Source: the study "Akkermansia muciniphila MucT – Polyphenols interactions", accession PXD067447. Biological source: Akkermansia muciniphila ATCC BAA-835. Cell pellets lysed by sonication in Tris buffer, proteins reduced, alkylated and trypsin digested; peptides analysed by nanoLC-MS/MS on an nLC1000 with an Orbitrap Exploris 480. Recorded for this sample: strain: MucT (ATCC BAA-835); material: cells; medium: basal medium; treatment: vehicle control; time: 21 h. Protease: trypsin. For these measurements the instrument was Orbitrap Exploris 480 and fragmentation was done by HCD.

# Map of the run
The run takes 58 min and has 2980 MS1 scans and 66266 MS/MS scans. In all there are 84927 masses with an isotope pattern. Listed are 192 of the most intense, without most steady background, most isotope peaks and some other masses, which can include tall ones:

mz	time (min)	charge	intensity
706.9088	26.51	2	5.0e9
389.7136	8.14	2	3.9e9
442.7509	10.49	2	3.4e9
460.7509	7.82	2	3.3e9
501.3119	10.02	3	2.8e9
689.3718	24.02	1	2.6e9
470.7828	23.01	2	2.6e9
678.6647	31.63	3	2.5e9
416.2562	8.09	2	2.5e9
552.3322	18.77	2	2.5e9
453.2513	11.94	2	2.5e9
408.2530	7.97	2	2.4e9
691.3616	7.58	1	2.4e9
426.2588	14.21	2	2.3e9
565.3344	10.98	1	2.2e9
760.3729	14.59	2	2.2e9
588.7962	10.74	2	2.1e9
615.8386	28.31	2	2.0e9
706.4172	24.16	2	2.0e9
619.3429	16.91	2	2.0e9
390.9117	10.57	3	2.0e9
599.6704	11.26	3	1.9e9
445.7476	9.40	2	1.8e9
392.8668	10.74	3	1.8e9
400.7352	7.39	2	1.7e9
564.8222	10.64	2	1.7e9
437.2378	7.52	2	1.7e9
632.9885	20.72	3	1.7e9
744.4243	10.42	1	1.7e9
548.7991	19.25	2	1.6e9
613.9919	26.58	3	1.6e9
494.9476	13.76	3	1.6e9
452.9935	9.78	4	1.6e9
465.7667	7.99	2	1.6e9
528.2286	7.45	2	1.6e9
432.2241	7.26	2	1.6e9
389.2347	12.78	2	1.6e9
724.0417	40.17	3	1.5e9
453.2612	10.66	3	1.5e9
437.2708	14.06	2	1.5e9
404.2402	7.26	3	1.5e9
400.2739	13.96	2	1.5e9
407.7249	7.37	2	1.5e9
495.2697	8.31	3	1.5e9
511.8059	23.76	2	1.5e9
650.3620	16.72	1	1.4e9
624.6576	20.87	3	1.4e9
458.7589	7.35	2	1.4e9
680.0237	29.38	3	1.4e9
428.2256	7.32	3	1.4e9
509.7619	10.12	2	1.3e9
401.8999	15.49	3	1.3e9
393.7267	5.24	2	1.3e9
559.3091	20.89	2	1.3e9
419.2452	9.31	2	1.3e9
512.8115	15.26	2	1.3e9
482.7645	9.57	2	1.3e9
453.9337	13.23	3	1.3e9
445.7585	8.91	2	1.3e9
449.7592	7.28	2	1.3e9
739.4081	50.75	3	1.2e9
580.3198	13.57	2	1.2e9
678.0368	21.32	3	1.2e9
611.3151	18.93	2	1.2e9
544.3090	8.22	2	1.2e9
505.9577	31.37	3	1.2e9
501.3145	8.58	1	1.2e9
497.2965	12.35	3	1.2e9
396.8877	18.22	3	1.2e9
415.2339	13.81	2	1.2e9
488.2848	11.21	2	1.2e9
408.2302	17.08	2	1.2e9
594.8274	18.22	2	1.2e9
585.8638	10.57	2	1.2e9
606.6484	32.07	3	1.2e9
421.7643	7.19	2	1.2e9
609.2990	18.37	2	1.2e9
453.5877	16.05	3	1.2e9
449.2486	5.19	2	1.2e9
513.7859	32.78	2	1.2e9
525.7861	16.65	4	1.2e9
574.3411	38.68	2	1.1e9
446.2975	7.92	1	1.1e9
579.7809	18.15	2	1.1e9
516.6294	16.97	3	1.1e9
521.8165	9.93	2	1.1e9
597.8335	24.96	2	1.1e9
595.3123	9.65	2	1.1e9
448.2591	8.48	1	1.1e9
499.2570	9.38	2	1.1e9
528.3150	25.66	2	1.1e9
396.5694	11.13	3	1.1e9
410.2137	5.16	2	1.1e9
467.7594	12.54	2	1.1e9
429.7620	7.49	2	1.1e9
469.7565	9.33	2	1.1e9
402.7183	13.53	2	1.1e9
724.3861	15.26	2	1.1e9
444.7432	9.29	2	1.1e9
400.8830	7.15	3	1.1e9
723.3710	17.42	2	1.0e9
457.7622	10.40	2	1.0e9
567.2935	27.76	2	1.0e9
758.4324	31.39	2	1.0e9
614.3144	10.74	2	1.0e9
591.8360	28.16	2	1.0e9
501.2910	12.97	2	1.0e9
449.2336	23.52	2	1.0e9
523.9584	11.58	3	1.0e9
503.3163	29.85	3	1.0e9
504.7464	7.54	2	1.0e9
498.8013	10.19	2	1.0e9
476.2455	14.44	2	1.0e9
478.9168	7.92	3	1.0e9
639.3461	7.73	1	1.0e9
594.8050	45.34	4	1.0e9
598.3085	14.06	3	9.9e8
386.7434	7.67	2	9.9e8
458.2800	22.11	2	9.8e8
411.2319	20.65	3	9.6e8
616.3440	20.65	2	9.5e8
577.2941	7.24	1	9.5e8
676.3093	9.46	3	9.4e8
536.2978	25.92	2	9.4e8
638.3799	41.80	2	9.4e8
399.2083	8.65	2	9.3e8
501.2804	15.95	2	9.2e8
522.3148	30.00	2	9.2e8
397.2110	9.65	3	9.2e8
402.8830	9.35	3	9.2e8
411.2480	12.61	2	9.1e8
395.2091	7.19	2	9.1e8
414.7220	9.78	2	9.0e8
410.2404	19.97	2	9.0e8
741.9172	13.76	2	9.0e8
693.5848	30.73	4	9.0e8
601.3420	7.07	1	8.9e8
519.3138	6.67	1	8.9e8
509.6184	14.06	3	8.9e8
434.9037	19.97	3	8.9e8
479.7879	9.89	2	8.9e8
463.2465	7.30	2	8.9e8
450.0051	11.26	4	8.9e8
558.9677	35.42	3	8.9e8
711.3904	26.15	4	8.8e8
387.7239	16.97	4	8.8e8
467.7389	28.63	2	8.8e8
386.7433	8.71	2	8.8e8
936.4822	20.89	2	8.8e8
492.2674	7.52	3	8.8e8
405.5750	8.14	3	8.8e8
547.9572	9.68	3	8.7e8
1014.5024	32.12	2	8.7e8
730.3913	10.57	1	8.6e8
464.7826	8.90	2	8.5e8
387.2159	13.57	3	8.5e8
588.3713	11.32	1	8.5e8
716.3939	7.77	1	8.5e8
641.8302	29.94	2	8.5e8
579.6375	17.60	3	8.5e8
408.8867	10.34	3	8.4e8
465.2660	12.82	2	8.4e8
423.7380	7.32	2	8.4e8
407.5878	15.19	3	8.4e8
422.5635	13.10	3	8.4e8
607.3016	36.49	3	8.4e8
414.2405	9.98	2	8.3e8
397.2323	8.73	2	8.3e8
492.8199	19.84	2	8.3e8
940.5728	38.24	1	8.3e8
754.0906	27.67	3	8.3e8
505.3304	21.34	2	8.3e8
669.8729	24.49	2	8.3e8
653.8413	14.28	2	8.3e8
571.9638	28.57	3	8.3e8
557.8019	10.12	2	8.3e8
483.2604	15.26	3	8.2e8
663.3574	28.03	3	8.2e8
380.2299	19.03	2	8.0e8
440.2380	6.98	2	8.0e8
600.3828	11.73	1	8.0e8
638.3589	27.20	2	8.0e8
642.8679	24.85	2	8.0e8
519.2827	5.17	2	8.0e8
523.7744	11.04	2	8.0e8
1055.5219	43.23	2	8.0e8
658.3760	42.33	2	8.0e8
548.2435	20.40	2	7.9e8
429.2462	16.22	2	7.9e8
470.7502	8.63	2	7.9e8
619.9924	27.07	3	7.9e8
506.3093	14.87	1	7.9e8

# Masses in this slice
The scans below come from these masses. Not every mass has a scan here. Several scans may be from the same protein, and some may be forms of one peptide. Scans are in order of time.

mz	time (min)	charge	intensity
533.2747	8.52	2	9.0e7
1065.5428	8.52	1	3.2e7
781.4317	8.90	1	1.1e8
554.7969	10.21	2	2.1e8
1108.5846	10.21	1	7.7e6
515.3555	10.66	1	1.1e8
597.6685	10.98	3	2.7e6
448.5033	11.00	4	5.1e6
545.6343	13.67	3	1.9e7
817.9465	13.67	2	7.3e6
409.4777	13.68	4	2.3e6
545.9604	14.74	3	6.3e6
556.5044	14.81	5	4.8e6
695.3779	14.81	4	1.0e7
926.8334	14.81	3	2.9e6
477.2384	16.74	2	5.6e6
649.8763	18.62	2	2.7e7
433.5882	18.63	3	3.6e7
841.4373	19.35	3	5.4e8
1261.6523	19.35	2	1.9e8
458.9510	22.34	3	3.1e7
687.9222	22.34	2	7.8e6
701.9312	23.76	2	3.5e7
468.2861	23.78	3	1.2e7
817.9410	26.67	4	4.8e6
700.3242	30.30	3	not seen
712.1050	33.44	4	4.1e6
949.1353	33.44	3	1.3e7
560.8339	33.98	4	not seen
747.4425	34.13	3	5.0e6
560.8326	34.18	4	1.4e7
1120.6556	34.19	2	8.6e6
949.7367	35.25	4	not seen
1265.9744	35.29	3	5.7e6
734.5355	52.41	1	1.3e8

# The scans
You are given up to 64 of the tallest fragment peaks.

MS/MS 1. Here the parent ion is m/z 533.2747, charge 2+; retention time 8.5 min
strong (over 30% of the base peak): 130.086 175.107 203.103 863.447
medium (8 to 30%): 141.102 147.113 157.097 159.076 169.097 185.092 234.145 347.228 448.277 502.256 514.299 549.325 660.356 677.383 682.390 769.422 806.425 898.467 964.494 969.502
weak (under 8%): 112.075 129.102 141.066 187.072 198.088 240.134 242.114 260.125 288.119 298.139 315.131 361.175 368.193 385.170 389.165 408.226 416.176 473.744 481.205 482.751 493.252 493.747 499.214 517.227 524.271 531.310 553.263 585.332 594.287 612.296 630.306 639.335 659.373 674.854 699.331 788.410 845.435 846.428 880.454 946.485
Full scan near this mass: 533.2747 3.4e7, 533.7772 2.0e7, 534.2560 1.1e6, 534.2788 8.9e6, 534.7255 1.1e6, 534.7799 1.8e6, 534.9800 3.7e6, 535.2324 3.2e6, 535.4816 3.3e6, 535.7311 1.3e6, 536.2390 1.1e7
Peak identities: 863.447 y8, 175.107 a2, 130.086 y1-NH3, 203.103 b2, 677.383 y6, 549.325 y5, 234.145 y2, 806.425 y7, 448.277 y4, 964.494 y9, 159.076 internal-TG, 347.228 y3, 147.113 y1, 660.356 y6-NH3, 185.092 b2-H2O, 482.751 y9^2, 242.114 b3-H2O, 129.102 y1-H2O, 845.435 y8-H2O, 499.214 b5-H2O, 524.271 prec-H2O^2, 187.072 internal-GE, 288.119 internal-TGE, 473.744 y9-H2O^2, 659.373 y6-H2O, 846.428 y8-NH3, 517.227 b5, 788.410 y7-H2O, 946.485 y9-H2O, 416.176 internal-TGEQ, 141.066 internal-TG-H2O, 389.165 b4, 531.310 y5-H2O, 315.131 internal-GEQ, 260.125 b3
Likeliest peptide: TTGEQTTLSK - very strong
Protein: Uncharacterized protein (Amuc_1099, B2UR40)

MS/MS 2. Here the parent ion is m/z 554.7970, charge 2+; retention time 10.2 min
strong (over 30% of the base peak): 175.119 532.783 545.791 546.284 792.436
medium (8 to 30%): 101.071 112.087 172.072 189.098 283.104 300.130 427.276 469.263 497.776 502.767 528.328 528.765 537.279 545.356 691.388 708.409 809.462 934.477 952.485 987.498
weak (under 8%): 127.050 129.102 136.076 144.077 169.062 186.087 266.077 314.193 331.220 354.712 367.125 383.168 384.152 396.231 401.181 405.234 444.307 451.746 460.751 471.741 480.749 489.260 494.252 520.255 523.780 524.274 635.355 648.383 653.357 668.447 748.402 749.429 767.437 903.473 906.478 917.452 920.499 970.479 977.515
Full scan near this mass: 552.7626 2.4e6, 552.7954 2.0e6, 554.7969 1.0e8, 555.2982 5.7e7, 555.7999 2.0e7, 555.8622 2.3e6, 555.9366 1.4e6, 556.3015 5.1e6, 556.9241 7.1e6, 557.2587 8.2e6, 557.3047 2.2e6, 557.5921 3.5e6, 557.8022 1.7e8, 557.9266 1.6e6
Peak identities: 546.284 prec-NH3^2, 175.119 y1, 792.436 y6-NH3, 545.791 prec-H2O^2, 691.388 y5-NH3, 497.776 y8^2, 934.477 b8, 528.328 y4-NH3, 300.130 b3, 809.462 y6, 172.072 b2, 101.071 imm. Q, 283.104 b3-NH3, 469.263 y7^2, 112.087 imm. R-NH3, 545.356 y4, 708.409 y5, 427.276 y3-NH3, 401.181 b4, 920.499 y7-NH3, 144.077 a2, 460.751 y7-NH3^2, 186.087 internal-GQ, 977.515 y8-NH3, 405.234 y6^2, 906.478 a8, 314.193 y2-NH3, 384.152 b4-NH3, 383.168 b4-H2O, 917.452 b8-NH3, 136.076 imm. Y, 331.220 y2, 396.231 y6-H2O^2, 489.260 y8-NH3^2, 354.712 y5^2, 444.307 y3
Likeliest peptide: NGQTYTIRR - very strong
Protein: Uncharacterized protein (Amuc_1099, B2UR40)

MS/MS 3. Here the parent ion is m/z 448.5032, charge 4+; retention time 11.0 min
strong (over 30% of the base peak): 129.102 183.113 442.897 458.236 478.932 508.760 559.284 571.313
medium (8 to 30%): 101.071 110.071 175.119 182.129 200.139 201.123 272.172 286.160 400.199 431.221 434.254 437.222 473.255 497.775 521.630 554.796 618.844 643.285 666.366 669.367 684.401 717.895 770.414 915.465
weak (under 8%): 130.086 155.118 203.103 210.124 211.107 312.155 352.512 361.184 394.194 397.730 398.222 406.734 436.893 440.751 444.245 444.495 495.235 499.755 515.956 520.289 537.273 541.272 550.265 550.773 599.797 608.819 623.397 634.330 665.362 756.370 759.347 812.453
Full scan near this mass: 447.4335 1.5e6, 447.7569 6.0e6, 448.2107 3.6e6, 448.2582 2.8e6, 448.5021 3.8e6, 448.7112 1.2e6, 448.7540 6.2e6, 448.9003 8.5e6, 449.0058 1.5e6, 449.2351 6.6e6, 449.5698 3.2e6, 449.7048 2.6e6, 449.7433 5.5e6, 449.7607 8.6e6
Peak identities: 478.932 y12^3, 554.796 y9^2, 201.123 a2, 669.367 y11^2, 497.775 y8^2, 618.844 y10^2, 717.895 y12^2, 101.071 imm. Q, 521.630 y13^3, 175.119 y1, 211.107 b2-H2O, 444.245 prec-NH3^4, 444.495 prec-NH3^4 M+1
Likeliest peptide: DLKPTKNGQTYTIRR - very strong
Protein: Uncharacterized protein (Amuc_1099, B2UR40)
Probable second peptide in the scan: QVTTCQLHMRK (3+, m/z 448.90): 434.254 y3, 571.313 y4, 684.401 y5, 812.453 y6, 915.465 y7

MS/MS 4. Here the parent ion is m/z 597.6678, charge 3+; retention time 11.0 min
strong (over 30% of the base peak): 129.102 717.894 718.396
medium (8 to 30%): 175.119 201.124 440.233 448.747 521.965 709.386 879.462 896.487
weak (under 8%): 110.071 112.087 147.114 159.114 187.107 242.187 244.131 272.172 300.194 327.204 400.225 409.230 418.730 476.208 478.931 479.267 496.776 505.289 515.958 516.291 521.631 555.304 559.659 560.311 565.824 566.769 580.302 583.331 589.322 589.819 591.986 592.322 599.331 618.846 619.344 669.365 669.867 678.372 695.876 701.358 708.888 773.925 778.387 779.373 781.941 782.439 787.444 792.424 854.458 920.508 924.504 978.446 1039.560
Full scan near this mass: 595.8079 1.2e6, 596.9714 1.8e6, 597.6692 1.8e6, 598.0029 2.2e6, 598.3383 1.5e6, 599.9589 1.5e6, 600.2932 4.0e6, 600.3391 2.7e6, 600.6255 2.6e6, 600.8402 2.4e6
Same neutral mass as scan 3, at another charge and at about the same time. The peaks in common include that scan's y1, y10^2, y11^2, y12^2, y12^3 and y13^3.
Peak identities: 717.894 y12^2, 709.386 y12-NH3^2, 175.119 y1, 201.124 a2, 592.322 prec-NH3^3 M+1, 669.867 y11^2 M+1, 521.631 y13^3, 591.986 prec-NH3^3, 619.344 y10^2 M+1, 669.365 y11^2, 792.424 y6-NH3, 618.846 y10^2, 478.931 y12^3, 708.888 y12-H2O^2, 920.508 y7-NH3, 112.087 imm. R-NH3, 418.730 b8-H2O^2, 555.304 b5, 781.941 y13^2, 854.458 b8, 327.204 internal-KPT
Likeliest peptide: DLKPTKNGQTYTIRR - strong
Protein: Uncharacterized protein (Amuc_1099, B2UR40)

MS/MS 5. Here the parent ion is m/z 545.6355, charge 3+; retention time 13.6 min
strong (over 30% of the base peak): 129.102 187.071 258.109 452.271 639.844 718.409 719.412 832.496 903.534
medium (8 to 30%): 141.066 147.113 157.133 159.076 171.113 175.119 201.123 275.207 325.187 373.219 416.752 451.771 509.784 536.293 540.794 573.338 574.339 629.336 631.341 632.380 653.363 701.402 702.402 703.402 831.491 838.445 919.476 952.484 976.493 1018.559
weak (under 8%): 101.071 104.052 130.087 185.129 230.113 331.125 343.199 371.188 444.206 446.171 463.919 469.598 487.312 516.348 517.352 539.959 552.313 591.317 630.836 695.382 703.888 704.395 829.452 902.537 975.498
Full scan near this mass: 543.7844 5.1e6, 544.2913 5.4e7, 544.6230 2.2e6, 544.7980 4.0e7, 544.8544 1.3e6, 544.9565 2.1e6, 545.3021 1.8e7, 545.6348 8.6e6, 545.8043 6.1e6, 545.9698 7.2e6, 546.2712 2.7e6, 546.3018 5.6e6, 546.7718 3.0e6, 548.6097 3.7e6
Compared with scan 4, the neutral mass is about 156.10 Da lighter. Recurring here: that scan's y1. Shifted by that mass, divided by the ion's charge: scan 4's y10^2 to 540.794 (y9^2 here), y11^2 to 591.317 (y10^2 here), y12^2 to 639.844 (y11^2 here), y13^2 to 703.888 (y12^2 here), y13^3 to 469.598 (y12^3 here).
Peak identities: 639.844 y11^2, 201.123 a2, 653.363 y5, 952.484 y8, 838.445 y7, 540.794 y9^2, 175.119 y1, 704.395 y12^2 M+1, 591.317 y10^2, 552.313 y4, 703.888 y12^2, 469.598 y12^3, 630.836 y11-H2O^2, 101.071 imm. Q, 695.382 y12-NH3^2, 539.959 prec-NH3^3
Likeliest peptide: DLKPTKNGQTYTIR - very strong
Protein: Uncharacterized protein (Amuc_1099, B2UR40)

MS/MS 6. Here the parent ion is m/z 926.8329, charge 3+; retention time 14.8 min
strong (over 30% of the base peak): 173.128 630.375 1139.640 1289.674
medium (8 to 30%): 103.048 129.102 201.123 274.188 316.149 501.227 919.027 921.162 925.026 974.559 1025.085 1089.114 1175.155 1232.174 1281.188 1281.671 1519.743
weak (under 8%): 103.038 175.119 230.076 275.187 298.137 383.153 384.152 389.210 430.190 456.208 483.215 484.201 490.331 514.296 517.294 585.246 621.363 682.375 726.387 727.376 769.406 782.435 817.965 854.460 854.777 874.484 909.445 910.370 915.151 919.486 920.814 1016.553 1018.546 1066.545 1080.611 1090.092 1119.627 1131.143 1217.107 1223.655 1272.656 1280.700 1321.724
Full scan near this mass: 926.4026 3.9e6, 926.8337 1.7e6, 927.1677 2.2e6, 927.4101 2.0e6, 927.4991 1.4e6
Peak identities: 173.128 a2, 1289.674 y24^2, 1139.640 y21^2, 201.123 b2, 1025.085 y19^2, 925.026 y17^2, 1089.114 y20^2, 1281.188 y24-NH3^2, 921.162 prec-NH3^3, 974.559 y18^2, 1232.174 y23^2, 129.102 y1-H2O, 501.227 b5, 1175.155 y22^2, 316.149 b3, 817.965 y15^2, 1080.611 y20-NH3^2, 1131.143 y21-NH3^2, 1280.700 y24-H2O^2, 1321.724 y12, 782.435 y14^2, 874.484 y16^2, 230.076 internal-DN, 483.215 b5-H2O, 920.814 prec-H2O^3, 484.201 b5-NH3, 1016.553 y19-NH3^2, 1119.627 y10, 1223.655 y23-NH3^2, 585.246 b6-NH3, 298.137 b3-H2O, 430.190 b4, 490.331 y4
Likeliest peptide: TVDNATQTVTIANKTTGEQTTLSKKK - very strong
Protein: Uncharacterized protein (Amuc_1099, B2UR40)

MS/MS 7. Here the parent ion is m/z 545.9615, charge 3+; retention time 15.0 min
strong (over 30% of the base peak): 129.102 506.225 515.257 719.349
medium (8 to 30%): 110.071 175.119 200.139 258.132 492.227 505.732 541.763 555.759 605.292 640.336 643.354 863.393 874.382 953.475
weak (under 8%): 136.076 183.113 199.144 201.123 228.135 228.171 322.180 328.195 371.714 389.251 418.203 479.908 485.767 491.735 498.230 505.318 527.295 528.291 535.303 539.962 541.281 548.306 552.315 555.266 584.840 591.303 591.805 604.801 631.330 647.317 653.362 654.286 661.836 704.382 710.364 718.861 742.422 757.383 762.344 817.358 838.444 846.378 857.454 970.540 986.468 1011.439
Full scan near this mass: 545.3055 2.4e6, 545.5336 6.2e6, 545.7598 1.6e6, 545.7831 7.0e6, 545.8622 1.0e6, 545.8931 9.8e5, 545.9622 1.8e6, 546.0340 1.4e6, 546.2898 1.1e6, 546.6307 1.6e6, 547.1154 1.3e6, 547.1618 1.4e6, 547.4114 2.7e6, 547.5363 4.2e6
Against scan 5, this peptide measures about 0.98 Da heavier. Shared peaks include that scan's y1, y4, y5 and y7. Shifted by that mass, divided by the ion's charge: scan 5's y8 to 953.475, y9^2 to 541.281, y10^2 to 591.805, y11^2 to 640.336, y12^2 to 704.382.
Peak identities: 640.336 y11^2, 175.119 y1, 953.475 y8, 541.281 y9^2, 201.123 a2, 136.076 imm. Y, 653.362 y5, 838.444 y7, 552.315 y4, 631.330 y11-H2O^2, 591.805 y10^2, 704.382 y12^2, 539.962 prec-H2O^3, 389.251 y3
Likeliest peptide: DLKPTKN(+0.98)GQTYTIR - strong
Protein: Uncharacterized protein (Amuc_1099, B2UR40)

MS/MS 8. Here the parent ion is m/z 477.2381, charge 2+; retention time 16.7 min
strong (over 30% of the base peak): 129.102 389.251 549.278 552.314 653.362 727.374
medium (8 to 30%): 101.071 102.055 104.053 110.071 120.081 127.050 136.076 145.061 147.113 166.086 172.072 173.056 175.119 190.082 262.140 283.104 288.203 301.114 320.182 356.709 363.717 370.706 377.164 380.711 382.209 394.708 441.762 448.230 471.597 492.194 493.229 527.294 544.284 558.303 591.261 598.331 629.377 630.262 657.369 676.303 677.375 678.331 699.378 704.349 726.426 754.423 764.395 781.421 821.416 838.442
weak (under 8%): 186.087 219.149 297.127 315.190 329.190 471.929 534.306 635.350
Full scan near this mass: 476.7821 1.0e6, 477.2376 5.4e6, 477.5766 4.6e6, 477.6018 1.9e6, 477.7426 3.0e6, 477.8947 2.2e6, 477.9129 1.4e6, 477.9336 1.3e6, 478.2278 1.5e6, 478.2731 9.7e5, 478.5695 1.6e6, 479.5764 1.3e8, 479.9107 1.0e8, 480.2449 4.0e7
Against scan 7, this peptide measures about 682.40 Da lighter. The peaks in common include scan 7's y1, y3, y4, y5 and y7.
Peak identities: 653.362 y5, 552.314 y4, 389.251 y3, 175.119 y1, 136.076 imm. Y, 382.209 y6-H2O^2, 764.395 y6-NH3, 173.056 b2, 101.071 imm. Q, 145.061 a2, 288.203 y2, 781.421 y6, 301.114 b3, 838.442 y7, 821.416 y7-NH3, 283.104 b3-H2O, 534.306 y4-H2O, 635.350 y5-H2O
Likeliest peptide: N(+0.98)GQTYTIR - very strong
Protein: Uncharacterized protein (Amuc_1099, B2UR40)

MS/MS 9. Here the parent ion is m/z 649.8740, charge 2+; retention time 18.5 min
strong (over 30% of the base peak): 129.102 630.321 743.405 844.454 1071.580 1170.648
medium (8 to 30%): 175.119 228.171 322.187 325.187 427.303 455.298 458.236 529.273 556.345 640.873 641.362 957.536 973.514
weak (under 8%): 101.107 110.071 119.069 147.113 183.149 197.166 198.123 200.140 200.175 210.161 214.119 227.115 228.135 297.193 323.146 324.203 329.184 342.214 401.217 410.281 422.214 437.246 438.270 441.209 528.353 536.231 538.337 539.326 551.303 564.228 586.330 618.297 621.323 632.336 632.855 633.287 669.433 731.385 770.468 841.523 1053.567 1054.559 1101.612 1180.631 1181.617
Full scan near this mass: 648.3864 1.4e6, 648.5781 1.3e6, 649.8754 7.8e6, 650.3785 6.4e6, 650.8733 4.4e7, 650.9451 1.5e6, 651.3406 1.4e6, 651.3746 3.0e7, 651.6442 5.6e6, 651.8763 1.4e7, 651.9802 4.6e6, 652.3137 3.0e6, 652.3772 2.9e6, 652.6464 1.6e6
Peak identities: 1071.580 y10, 844.454 y8, 630.321 y6, 743.405 y7, 1170.648 y11, 957.536 y9, 641.362 prec-NH3^2, 640.873 prec-H2O^2, 458.236 y4, 529.273 y5, 175.119 y1, 427.303 a4, 455.298 b4, 325.187 b3-NH3, 228.171 b2, 556.345 b5, 101.107 a1, 669.433 b6, 438.270 b4-NH3, 342.214 b3, 228.135 internal-NL, 538.337 b5-H2O, 210.161 b2-H2O, 1054.559 y10-NH3, 401.217 y3, 200.175 a2, 214.119 internal-VN, 324.203 b3-H2O, 528.353 a5, 441.209 y4-NH3, 329.184 internal-NLT, 1053.567 y10-H2O
Likeliest peptide: KVNLTITAGPER - very strong
Protein: Uncharacterized protein (Amuc_1099, B2UR40)
Probable second peptide in the scan: KAKEILGWEAR (2+, m/z 650.87): 200.140 b2, 618.297 y5, 731.385 y6, 973.514 y8, 1101.612 y9

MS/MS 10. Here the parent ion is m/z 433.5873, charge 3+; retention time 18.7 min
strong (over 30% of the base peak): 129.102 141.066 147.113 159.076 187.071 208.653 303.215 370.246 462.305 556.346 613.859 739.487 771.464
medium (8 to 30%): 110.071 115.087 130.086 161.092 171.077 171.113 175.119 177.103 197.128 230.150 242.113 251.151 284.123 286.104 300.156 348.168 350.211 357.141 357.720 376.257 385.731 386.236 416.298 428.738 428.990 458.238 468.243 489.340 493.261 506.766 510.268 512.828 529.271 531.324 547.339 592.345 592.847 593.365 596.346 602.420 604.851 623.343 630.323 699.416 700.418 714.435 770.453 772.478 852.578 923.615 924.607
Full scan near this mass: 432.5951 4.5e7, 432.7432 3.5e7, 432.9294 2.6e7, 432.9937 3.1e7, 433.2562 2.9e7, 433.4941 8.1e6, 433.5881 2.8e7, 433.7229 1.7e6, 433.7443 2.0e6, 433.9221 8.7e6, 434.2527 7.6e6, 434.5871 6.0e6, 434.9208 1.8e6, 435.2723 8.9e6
Peak identities: 129.102 y1-H2O, 556.346 y10^2, 187.071 b2, 159.076 a2, 739.487 y6, 613.859 y11^2, 462.305 y8^2, 147.113 y1, 370.246 y6^2, 604.851 y11-H2O^2, 110.071 imm. H, 852.578 y7, 512.828 y9^2, 602.420 y5, 130.086 y1-NH3, 923.615 y8, 376.257 y3, 489.340 y4, 357.141 b4-H2O, 547.339 y10-H2O^2
Likeliest peptide: ADSTALHLLTKK with an M+1 precursor - strong

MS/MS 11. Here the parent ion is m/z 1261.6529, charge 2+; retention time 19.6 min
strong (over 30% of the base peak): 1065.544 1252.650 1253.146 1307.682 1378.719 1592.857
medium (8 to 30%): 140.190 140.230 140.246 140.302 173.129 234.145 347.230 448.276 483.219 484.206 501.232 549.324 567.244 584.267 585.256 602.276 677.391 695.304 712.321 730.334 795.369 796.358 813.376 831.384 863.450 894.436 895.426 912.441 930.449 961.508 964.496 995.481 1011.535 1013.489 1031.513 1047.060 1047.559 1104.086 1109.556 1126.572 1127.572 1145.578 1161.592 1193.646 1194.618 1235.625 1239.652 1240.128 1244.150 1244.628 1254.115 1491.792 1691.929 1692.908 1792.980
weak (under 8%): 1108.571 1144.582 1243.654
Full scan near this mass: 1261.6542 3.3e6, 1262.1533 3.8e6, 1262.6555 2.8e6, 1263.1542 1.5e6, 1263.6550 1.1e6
Compared with scan 6, this peptide measures about 256.19 Da lighter. Shared peaks include that scan's b5. Moved by the same mass, divided by the ion's charge: scan 6's y4 to 234.145 (y2 here), y10 to 863.450 (y8 here), y12 to 1065.544 (y10 here), y21^2 to 1011.535 (y19^2 here), y22^2 to 1047.060 (y20^2 here).
Peak identities: 1253.146 prec-NH3^2, 1378.719 y13, 1592.857 y15, 1065.544 y10, 1307.682 y12, 1252.650 prec-H2O^2, 813.376 b8-H2O, 1104.086 y21^2, 501.232 b5, 448.276 y4, 1491.792 y14, 964.496 y9, 1013.489 b10-H2O, 912.441 b9-H2O, 1161.592 y22^2, 863.450 y8, 831.384 b8, 730.334 b7, 1047.559 y20^2 M+1, 677.391 y6, 712.321 b7-H2O, 1193.646 y11, 1011.535 y19^2, 347.230 y3, 549.324 y5, 1792.980 y17, 1691.929 y16, 584.267 b6-H2O, 1127.572 b11-NH3, 602.276 b6, 483.219 b5-H2O, 234.145 y2, 930.449 b9, 484.206 b5-NH3, 1031.513 b10, 585.256 b6-NH3, 1126.572 b11-H2O, 1047.060 y20^2, 173.129 a2, 1144.582 b11
Likeliest peptide: TVDNATQTVTIANKTTGEQTTLSK - very strong
Protein: Uncharacterized protein (Amuc_1099, B2UR40)

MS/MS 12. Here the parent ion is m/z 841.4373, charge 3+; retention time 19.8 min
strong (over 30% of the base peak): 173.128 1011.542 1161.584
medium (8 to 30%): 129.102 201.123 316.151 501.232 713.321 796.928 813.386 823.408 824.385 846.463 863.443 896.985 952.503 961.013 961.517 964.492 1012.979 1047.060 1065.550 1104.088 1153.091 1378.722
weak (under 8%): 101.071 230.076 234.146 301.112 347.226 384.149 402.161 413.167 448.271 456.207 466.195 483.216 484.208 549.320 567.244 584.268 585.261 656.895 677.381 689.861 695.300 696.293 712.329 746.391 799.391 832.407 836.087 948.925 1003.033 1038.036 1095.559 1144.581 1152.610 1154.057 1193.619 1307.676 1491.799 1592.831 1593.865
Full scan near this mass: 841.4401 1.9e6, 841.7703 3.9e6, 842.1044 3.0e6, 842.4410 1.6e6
Same neutral mass as scan 11, at another charge and at about the same time. Shared peaks include scan 11's y12, y13, y14, y15, y19^2, y20^2, y21^2 and y22^2.
Peak identities: 173.128 a2, 1161.584 y22^2, 1011.542 y19^2, 201.123 b2, 961.517 y18^2 M+1, 896.985 y17^2, 813.386 b8-H2O, 1153.091 y22-NH3^2, 1378.722 y13, 1065.550 y10, 129.102 y1-H2O, 1047.060 y20^2, 964.492 y9, 846.463 y16^2, 961.013 y18^2, 796.928 y15^2, 713.321 b7-NH3, 1104.088 y21^2, 316.151 b3, 863.443 y8, 501.232 b5, 952.503 y18-NH3^2, 712.329 b7-H2O, 689.861 y13^2, 230.076 internal-DN, 1592.831 y15, 1003.033 y19-NH3^2, 1307.676 y12, 234.146 y2, 484.208 b5-NH3, 1144.581 b11, 483.216 b5-H2O, 1152.610 y22-H2O^2, 448.271 y4, 1193.619 y11, 347.226 y3, 301.112 internal-DNA, 1491.799 y14, 1095.559 y21-NH3^2, 677.381 y6, 549.320 y5, 101.071 imm. Q, 1038.036 b20^2, 585.261 b6-NH3, 746.391 y14^2, 584.268 b6-H2O, 402.161 internal-DNAT, 413.167 b4-NH3
Likeliest peptide: TVDNATQTVTIANKTTGEQTTLSK - very strong
Protein: Uncharacterized protein (Amuc_1099, B2UR40)

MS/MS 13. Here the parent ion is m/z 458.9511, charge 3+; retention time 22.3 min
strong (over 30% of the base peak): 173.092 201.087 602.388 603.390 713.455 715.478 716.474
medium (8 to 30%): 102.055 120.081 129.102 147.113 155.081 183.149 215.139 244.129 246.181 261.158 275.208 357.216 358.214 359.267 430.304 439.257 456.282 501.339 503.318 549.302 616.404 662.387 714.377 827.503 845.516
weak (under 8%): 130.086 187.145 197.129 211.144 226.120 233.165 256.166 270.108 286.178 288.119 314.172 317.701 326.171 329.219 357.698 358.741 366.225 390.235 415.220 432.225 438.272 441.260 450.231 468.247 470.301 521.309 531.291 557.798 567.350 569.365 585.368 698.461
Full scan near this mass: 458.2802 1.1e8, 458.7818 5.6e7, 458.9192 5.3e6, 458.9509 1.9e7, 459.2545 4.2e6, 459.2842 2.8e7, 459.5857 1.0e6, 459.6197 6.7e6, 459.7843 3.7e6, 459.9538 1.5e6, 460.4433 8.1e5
Peak identities: 713.455 y6, 549.302 b5, 129.102 y1-H2O, 503.318 y4, 662.387 b6, 147.113 y1, 275.208 y2, 616.404 y5, 390.235 y3, 521.309 a5, 450.231 b4, 531.291 b5-H2O, 130.086 y1-NH3, 432.225 b4-H2O
Likeliest peptide: GTKYVIPIIDKK - very strong
Protein: Uncharacterized protein (Amuc_1099, B2UR40)
Probable second peptide in the scan: AEITAALVK (2+, m/z 458.28): 201.087 b2, 246.181 y2, 314.172 b3, 359.267 y3, 415.220 b4, 430.304 y4, 501.339 y5, 602.388 y6

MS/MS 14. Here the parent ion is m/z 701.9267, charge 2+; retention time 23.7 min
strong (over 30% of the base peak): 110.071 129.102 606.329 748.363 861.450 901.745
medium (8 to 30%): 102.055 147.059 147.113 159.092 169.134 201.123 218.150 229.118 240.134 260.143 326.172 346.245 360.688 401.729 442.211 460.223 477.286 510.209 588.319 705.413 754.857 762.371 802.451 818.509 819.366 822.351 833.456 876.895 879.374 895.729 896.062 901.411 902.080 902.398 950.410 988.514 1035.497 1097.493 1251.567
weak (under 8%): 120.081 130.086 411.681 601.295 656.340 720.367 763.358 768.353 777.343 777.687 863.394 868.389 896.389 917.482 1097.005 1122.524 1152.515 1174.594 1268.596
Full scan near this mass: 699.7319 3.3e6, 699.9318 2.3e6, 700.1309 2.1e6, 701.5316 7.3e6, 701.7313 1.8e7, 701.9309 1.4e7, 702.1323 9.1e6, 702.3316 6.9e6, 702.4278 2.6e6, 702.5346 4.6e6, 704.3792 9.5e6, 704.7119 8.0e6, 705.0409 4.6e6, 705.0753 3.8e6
Peak identities: 129.102 y1-H2O, 606.329 b5, 588.319 b5-H2O, 705.413 b6, 147.113 y1, 130.086 y1-NH3
Likeliest peptide: RGTKYVIPIIDK - strong
Protein: Uncharacterized protein (Amuc_1099, B2UR40)

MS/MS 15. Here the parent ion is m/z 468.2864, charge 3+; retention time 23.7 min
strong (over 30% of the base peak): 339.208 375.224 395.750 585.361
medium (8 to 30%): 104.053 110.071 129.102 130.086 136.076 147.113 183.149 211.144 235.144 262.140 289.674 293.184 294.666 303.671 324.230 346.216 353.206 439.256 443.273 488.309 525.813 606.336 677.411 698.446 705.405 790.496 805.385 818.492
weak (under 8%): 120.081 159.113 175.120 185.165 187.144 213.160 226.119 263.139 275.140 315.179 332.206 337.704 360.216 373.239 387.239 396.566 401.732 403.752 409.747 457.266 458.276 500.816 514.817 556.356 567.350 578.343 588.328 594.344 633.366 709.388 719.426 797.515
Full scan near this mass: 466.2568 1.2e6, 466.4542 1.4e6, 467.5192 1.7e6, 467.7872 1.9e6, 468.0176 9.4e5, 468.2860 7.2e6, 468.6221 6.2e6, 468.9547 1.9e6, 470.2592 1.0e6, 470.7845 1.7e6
Same neutral mass as scan 14, in a different charge state and at about the same time. Shared peaks include that scan's b5, b6 and y1.
Peak identities: 585.361 y5, 375.224 y3, 705.405 b6, 443.273 b4, 211.144 internal-IP, 293.184 y5^2, 129.102 y1-H2O, 294.666 b5-H2O^2, 353.206 b6^2, 262.140 y2, 136.076 imm. Y, 439.256 internal-PIID, 606.336 b5, 183.149 internal-IP-CO, 147.113 y1, 698.446 y6, 677.411 a6, 303.671 b5^2, 818.492 b7, 790.496 a7, 488.309 y4, 324.230 internal-IPI, 130.086 y1-NH3, 235.144 internal-YV-CO, 263.139 internal-YV, 458.276 b8^2, 409.747 b7^2, 797.515 y7, 578.343 a5, 588.328 b5-H2O, 185.165 internal-VI-CO, 514.817 b9^2, 567.350 y5-H2O, 213.160 internal-VI, 315.179 b3
Likeliest peptide: RGTKYVIPIIDK - very strong
Protein: Uncharacterized protein (Amuc_1099, B2UR40)

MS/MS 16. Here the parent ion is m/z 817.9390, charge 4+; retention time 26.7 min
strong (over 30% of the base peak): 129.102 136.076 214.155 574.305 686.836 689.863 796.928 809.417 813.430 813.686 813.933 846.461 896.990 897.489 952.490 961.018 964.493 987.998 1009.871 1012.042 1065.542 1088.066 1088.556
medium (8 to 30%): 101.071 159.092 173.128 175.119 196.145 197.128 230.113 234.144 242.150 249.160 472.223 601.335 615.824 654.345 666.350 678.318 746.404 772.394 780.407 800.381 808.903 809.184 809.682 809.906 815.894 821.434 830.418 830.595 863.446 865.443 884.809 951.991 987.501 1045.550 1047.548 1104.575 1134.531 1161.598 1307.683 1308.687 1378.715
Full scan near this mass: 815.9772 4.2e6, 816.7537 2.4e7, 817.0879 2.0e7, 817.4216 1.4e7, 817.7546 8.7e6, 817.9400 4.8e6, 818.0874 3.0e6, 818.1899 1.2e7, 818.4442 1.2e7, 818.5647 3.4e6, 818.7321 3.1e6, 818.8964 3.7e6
Compared with scan 11, the neutral mass is about 746.44 Da heavier. Recurring here: scan 11's y2, y8, y9, y10, y12, y13 and y22^2.
Peak identities: 796.928 y15^2, 214.155 a2, 897.489 y17^2 M+1, 129.102 y1-H2O, 813.686 prec-NH3^4, 896.990 y17^2, 813.933 prec-NH3^4 M+1, 846.461 y16^2, 1065.542 y10, 136.076 imm. Y, 961.018 y18^2, 1009.871 y28^3, 813.430 prec-H2O^4, 964.493 y9, 689.863 y13^2, 242.150 b2, 863.446 y8, 746.404 y14^2, 1308.687 y12 M+1, 101.071 a1, 234.144 y2, 1045.550 b9-NH3, 1307.683 y12, 601.335 b5-H2O, 666.350 b12-NH3^2, 230.113 internal-TQ, 1378.715 y13, 1161.598 y22^2, 780.407 b14-H2O^2, 654.345 y12^2, 615.824 b11-NH3^2
Likeliest peptide: QIYTLKTVDNATQTVTIANKTTGEQTTLSK - strong
Protein: Uncharacterized protein (Amuc_1099, B2UR40)

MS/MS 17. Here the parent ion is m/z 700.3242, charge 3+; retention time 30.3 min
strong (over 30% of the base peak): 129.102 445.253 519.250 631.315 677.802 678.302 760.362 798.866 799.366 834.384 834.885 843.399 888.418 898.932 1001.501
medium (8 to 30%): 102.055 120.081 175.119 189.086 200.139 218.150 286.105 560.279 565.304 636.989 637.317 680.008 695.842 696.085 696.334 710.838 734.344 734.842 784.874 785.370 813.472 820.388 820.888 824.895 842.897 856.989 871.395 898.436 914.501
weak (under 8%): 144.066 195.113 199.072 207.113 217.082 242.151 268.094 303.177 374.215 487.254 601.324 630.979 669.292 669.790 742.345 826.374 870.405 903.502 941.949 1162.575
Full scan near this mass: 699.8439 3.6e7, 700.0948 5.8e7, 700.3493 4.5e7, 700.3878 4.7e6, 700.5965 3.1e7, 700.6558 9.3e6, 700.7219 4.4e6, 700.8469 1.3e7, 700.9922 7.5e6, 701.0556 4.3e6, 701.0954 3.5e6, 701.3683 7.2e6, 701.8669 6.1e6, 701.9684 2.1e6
Peak identities: 129.102 y1-H2O, 760.362 y14^2, 1001.501 y9-NH3, 898.932 y16^2 M+1, 637.317 y12-H2O^2, 898.436 y16^2, 200.139 y2-H2O, 710.838 y13^2, 218.150 y2, 824.895 y15^2, 286.105 b3-H2O, 189.086 a2, 120.081 imm. F, 102.055 imm. E, 941.949 y17^2, 487.254 y5, 199.072 b2-H2O, 903.502 y8, 1162.575 y11, 217.082 b2
Likeliest peptide: DTSFEVEEGSDFRIPGDAK - very strong
Protein: Uncharacterized protein (Amuc_1099, B2UR40)
Probable second peptide in the scan: RFRYANNDMADLEAKLQEADAAGAR (4+, m/z 699.84): 175.119 y1, 303.177 y3, 374.215 y4, 445.253 y5, 560.279 y6, 631.315 y7, 888.418 y9

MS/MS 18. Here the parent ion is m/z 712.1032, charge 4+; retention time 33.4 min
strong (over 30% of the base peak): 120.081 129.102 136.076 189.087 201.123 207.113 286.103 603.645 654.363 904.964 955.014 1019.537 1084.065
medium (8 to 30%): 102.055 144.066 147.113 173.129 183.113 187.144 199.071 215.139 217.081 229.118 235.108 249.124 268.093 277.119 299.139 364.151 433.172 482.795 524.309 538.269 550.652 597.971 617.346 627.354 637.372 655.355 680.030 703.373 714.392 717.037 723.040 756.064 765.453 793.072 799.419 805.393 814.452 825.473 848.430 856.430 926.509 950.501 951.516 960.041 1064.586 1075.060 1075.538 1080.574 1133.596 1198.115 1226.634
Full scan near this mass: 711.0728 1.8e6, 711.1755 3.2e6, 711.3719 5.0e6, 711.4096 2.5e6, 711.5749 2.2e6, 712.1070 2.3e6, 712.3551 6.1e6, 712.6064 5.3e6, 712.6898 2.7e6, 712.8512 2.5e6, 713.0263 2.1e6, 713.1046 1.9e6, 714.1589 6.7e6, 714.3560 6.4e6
Against scan 17, this peptide measures about 746.43 Da heavier. The peaks in common include scan 17's b2. Moved by the same mass, divided by the ion's charge: that scan's y13^2 to 1084.065 (y19^2 here), y14^2 to 1133.596 (y20^2 here), y15^2 to 1198.115 (y21^2 here).
Peak identities: 955.014 y17^2, 1084.065 y19^2, 1019.537 y18^2, 207.113 internal-SF-CO, 189.087 a2, 136.076 imm. Y, 129.102 y1-H2O, 120.081 imm. F, 286.103 b3-H2O, 201.123 internal-EV-CO, 199.071 b2-H2O, 482.795 y8^2, 277.119 internal-FE, 1133.596 y20^2, 1075.538 y19-NH3^2, 825.473 y14^2, 235.108 internal-SF, 217.081 b2, 229.118 internal-EV, 364.151 internal-SFE, 187.144 internal-TL-CO, 147.113 y1, 723.040 y19^3, 765.453 y6, 756.064 y20^3, 249.124 internal-FE-CO, 102.055 imm. E, 524.309 y4, 1198.115 y21^2, 433.172 b4-H2O, 926.509 y16^2, 680.030 y18^3, 215.139 internal-TL, 617.346 y11^2, 1075.060 y19-H2O^2, 550.652 y14^3
Likeliest peptide: DTSFEVEEGSDFRIPGDAKQIYTLK - very strong
Protein: Uncharacterized protein (Amuc_1099, B2UR40)

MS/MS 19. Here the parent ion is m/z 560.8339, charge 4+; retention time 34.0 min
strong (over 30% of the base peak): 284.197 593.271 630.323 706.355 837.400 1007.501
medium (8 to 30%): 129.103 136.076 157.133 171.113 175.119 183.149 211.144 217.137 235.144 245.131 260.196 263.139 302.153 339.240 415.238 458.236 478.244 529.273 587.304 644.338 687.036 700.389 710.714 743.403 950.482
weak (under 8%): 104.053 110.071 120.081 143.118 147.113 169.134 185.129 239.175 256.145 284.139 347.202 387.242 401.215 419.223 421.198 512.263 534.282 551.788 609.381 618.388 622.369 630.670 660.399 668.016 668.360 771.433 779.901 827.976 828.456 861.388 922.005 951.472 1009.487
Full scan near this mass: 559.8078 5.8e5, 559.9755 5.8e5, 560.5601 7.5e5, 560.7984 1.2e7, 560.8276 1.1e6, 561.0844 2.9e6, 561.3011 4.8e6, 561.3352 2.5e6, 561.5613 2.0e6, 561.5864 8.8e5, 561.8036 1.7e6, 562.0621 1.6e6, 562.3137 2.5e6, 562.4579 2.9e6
Relative to scan 9, the neutral mass is about 941.57 Da heavier. Shared peaks include that scan's y1, y3, y4, y5, y6 and y7.
Peak identities: 630.323 y6, 235.144 a2, 136.076 imm. Y, 458.236 y4, 529.273 y5, 263.139 b2, 743.403 y7, 245.131 b2-H2O, 175.119 y1, 622.369 y17^3, 401.215 y3, 771.433 y14^2, 827.976 y15^2
Likeliest peptide: YVIPIIDKKVNLTITAGPER - very strong
Protein: Uncharacterized protein (Amuc_1099, B2UR40)
Probable second peptide in the scan: IGLMLDMTAR (2+, m/z 560.80): 171.113 b2, 284.197 b3, 347.202 y3, 415.238 b4, 478.244 y4, 593.271 y5, 706.355 y6, 837.400 y7, 950.482 y8, 1007.501 y9

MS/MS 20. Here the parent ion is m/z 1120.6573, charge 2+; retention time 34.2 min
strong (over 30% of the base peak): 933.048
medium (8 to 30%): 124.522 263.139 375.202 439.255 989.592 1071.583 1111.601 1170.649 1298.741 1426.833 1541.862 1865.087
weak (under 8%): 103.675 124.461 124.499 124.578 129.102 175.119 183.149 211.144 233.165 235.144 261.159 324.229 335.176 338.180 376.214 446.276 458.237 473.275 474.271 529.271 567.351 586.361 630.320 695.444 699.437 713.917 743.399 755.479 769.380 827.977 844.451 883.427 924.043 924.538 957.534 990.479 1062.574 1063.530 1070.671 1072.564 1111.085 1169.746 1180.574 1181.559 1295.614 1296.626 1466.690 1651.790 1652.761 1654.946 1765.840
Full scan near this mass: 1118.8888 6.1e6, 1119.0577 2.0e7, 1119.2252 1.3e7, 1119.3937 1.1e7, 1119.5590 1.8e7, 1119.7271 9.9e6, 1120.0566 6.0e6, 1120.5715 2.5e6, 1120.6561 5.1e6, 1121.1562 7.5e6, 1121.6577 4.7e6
The same neutral mass as scan 19, at another charge and at about the same time. The peaks in common include that scan's b2, y1, y4, y5, y6, y7 and y15^2.
Peak identities: 933.048 y17^2, 263.139 b2, 989.592 y18^2, 1071.583 y10, 1170.649 y11, 1298.741 y12, 1865.087 y17, 1541.862 y14, 439.255 internal-PIID, 1426.833 y13, 235.144 a2, 844.451 y8, 630.320 y6, 567.351 internal-PIIDK, 924.538 y17-H2O^2 M+1, 713.917 y13^2, 211.144 internal-IP, 1654.946 y15, 324.229 internal-IPI, 827.977 y15^2, 586.361 b5, 473.275 b4, 175.119 y1, 1070.671 b9, 458.237 y4, 924.043 y17-H2O^2, 957.534 y9, 695.444 internal-PIIDKK, 1169.746 b10, 743.399 y7, 529.271 y5, 183.149 internal-IP-CO, 699.437 b6
Likeliest peptide: YVIPIIDKKVNLTITAGPER - very strong
Protein: Uncharacterized protein (Amuc_1099, B2UR40)

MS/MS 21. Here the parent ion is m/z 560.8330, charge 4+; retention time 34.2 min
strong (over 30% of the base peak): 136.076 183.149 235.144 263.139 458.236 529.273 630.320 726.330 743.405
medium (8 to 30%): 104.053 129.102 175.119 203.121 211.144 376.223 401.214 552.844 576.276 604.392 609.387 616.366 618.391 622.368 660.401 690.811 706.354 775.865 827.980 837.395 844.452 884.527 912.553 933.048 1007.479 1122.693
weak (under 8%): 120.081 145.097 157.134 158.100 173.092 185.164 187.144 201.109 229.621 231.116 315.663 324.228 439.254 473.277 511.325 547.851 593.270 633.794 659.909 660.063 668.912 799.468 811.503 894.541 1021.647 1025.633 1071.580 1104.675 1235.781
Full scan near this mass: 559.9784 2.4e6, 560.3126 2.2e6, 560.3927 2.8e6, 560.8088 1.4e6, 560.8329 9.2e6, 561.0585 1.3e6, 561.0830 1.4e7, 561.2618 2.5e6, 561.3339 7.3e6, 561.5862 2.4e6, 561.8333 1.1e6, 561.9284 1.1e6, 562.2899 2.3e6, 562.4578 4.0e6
The same neutral mass as scan 20, in a different charge state and at about the same time. Recurring here: that scan's y4, y5, y6, y7, y8, y10, y15^2 and y17^2.
Peak identities: 630.320 y6, 235.144 a2, 263.139 b2, 458.236 y4, 136.076 imm. Y, 529.273 y5, 743.405 y7, 183.149 internal-IP-CO, 211.144 internal-IP, 622.368 y17^3, 401.214 y3, 844.452 y8, 827.980 y15^2, 175.119 y1, 933.048 y17^2, 376.223 b3, 660.401 y18^3 M+1, 884.527 y16^2, 324.228 internal-IPI, 145.097 internal-TA-CO, 660.063 y18^3, 439.254 internal-PIID, 201.109 y3^2, 315.663 y6^2, 173.092 internal-TA, 1071.580 y10, 473.277 b4, 229.621 y4^2
Likeliest peptide: YVIPIIDKKVNLTITAGPER - very strong
Protein: Uncharacterized protein (Amuc_1099, B2UR40)

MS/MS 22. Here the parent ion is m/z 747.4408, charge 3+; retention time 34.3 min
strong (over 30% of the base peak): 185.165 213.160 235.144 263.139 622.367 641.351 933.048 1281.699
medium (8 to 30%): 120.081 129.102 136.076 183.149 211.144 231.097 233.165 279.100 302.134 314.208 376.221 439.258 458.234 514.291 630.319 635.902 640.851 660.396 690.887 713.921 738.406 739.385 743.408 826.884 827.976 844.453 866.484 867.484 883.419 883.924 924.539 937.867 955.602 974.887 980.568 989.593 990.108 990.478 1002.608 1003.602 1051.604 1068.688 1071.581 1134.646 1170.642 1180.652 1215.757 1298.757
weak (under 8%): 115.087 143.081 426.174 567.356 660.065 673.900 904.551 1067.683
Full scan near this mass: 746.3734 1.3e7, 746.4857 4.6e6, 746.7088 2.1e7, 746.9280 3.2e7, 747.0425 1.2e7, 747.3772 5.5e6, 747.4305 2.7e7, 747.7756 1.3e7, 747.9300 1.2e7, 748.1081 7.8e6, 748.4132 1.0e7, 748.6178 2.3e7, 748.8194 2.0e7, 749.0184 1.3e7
Same neutral mass as scan 20, in a different charge state and at about the same time. Recurring here: that scan's y8, y10, y11, y12, y13^2, y15^2, y17^2 and y18^2.
Peak identities: 933.048 y17^2, 263.139 b2, 641.351 y12-NH3^2, 235.144 a2, 1281.699 y12-NH3, 622.367 y17^3, 630.319 y6, 980.568 y18-H2O^2, 136.076 imm. Y, 844.453 y8, 211.144 internal-IP, 743.408 y7, 827.976 y15^2, 1071.581 y10, 183.149 internal-IP-CO, 989.593 y18^2, 1170.642 y11, 458.234 y4, 713.921 y13^2, 924.539 b8-H2O, 439.258 internal-PIID, 1298.757 y12, 376.221 b3, 660.065 y18^3
Likeliest peptide: YVIPIIDKKVNLTITAGPER - very strong
Protein: Uncharacterized protein (Amuc_1099, B2UR40)
Probable second peptide in the scan: IVTEALKKALFME (2+, m/z 746.93): 213.160 b2, 279.100 y2, 314.208 b3, 514.291 b5, 866.484 y7, 1067.683 b10

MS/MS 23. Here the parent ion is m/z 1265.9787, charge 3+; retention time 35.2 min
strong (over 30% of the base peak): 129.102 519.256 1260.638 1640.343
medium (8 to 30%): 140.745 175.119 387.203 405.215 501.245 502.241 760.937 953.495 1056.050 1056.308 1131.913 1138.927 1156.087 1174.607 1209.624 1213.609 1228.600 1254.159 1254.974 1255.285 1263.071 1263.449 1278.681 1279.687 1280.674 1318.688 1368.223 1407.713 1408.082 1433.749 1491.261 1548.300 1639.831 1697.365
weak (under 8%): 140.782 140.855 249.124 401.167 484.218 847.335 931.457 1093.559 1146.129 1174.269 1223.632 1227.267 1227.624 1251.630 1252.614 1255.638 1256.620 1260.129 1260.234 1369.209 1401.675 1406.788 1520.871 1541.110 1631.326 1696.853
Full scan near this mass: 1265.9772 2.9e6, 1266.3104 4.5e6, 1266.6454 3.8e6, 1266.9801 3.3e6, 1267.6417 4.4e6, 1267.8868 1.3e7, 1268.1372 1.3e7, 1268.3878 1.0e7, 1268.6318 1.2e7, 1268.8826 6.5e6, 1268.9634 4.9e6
Peak identities: 519.256 b4, 1279.687 y11 M+1, 1278.681 y11, 501.245 b4-H2O, 175.119 y1, 405.215 b3, 387.203 b3-H2O, 931.457 b8, 249.124 a2, 1406.788 y12
Likeliest peptide: EFKNPSLDMVETDEEAVVKDLKPTKNGQTYTIR - weak
Protein: Uncharacterized protein (Amuc_1099, B2UR40), if the peptide is right

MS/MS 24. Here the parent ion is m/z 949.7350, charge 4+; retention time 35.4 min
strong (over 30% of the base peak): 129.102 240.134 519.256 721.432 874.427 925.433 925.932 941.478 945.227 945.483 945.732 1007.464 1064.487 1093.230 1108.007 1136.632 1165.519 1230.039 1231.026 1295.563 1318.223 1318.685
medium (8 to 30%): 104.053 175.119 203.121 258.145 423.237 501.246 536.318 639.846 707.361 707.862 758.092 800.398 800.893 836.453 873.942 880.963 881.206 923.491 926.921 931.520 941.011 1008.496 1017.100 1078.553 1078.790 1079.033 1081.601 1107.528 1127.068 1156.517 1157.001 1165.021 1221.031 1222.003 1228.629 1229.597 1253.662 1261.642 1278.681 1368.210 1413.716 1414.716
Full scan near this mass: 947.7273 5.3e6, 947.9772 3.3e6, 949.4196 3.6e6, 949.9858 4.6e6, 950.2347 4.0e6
Peak identities: 945.732 prec-NH3^4 M+1, 945.483 prec-NH3^4, 1093.230 y29^3, 519.256 b4, 945.227 prec-H2O^4, 931.520 y16^2, 1278.681 y11, 175.119 y1, 501.246 b4-H2O, 1253.662 y22^2, 639.846 y11^2, 1261.642 y11-NH3, 1413.716 b25-H2O^2, 104.053 imm. M
Likeliest peptide: EFKNPSLDMVETDEEAVVKDLKPTKNGQTYTIR - weak
Protein: Uncharacterized protein (Amuc_1099, B2UR40), if the peptide is right
Probable second peptide in the scan: GTVMEDSNYCFGEGGAGTFSDGKLFTR (3+, m/z 949.42): 258.145 b3, 423.237 y3, 536.318 y4, 721.432 y6, 923.491 y8, 1228.629 y11

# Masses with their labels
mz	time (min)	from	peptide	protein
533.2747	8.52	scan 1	TTGEQTTLSK	Uncharacterized protein (B2UR40)
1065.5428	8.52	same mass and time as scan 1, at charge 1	TTGEQTTLSK	Uncharacterized protein (B2UR40)
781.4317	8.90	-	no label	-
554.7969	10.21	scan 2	NGQTYTIRR	Uncharacterized protein (B2UR40)
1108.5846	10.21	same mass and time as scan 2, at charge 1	NGQTYTIRR	Uncharacterized protein (B2UR40)
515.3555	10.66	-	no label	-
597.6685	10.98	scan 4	DLKPTKNGQTYTIRR	Uncharacterized protein (B2UR40)
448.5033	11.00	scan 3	DLKPTKNGQTYTIRR	Uncharacterized protein (B2UR40)
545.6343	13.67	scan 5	DLKPTKNGQTYTIR	Uncharacterized protein (B2UR40)
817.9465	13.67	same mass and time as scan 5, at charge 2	DLKPTKNGQTYTIR	Uncharacterized protein (B2UR40)
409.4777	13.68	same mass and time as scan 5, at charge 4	DLKPTKNGQTYTIR	Uncharacterized protein (B2UR40)
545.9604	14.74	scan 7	DLKPTKN(+0.98)GQTYTIR	Uncharacterized protein (B2UR40)
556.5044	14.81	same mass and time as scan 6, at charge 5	TVDNATQTVTIANKTTGEQTTLSKKK	Uncharacterized protein (B2UR40)
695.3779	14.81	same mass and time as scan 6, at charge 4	TVDNATQTVTIANKTTGEQTTLSKKK	Uncharacterized protein (B2UR40)
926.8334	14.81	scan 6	TVDNATQTVTIANKTTGEQTTLSKKK	Uncharacterized protein (B2UR40)
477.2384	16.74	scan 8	N(+0.98)GQTYTIR	Uncharacterized protein (B2UR40)
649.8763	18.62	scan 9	KVNLTITAGPER	Uncharacterized protein (B2UR40)
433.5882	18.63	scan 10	ADSTALHLLTKK with an M+1 precursor	-
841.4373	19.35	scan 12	TVDNATQTVTIANKTTGEQTTLSK	Uncharacterized protein (B2UR40)
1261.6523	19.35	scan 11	TVDNATQTVTIANKTTGEQTTLSK	Uncharacterized protein (B2UR40)
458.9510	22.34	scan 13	GTKYVIPIIDKK	Uncharacterized protein (B2UR40)
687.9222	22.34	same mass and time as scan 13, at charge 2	GTKYVIPIIDKK	Uncharacterized protein (B2UR40)
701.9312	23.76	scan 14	RGTKYVIPIIDK	Uncharacterized protein (B2UR40)
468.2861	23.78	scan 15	RGTKYVIPIIDK	Uncharacterized protein (B2UR40)
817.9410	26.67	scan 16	QIYTLKTVDNATQTVTIANKTTGEQTTLSK	Uncharacterized protein (B2UR40)
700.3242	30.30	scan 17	DTSFEVEEGSDFRIPGDAK	Uncharacterized protein (B2UR40)
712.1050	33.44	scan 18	DTSFEVEEGSDFRIPGDAKQIYTLK	Uncharacterized protein (B2UR40)
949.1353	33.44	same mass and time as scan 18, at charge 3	DTSFEVEEGSDFRIPGDAKQIYTLK	Uncharacterized protein (B2UR40)
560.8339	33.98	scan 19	YVIPIIDKKVNLTITAGPER	Uncharacterized protein (B2UR40)
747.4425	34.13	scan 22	YVIPIIDKKVNLTITAGPER	Uncharacterized protein (B2UR40)
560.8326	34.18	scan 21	YVIPIIDKKVNLTITAGPER	Uncharacterized protein (B2UR40)
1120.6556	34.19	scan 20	YVIPIIDKKVNLTITAGPER	Uncharacterized protein (B2UR40)
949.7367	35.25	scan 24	EFKNPSLDMVETDEEAVVKDLKPTKNGQTYTIR (uncertain)	Uncharacterized protein (B2UR40), if the peptide is right
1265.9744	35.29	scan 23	EFKNPSLDMVETDEEAVVKDLKPTKNGQTYTIR (uncertain)	Uncharacterized protein (B2UR40), if the peptide is right
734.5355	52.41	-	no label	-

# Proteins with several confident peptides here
- Scans 1, 2, 3, 4, 5, 6, 7, 8, 9, 11, 12, 13, 14, 15, 16, 17, 18, 19, 20, 21 and 22: 14 peptides of Uncharacterized protein (Amuc_1099, B2UR40). These scans cover residues 249-337 of its 337 residues. Scans 23 and 24 may belong here too.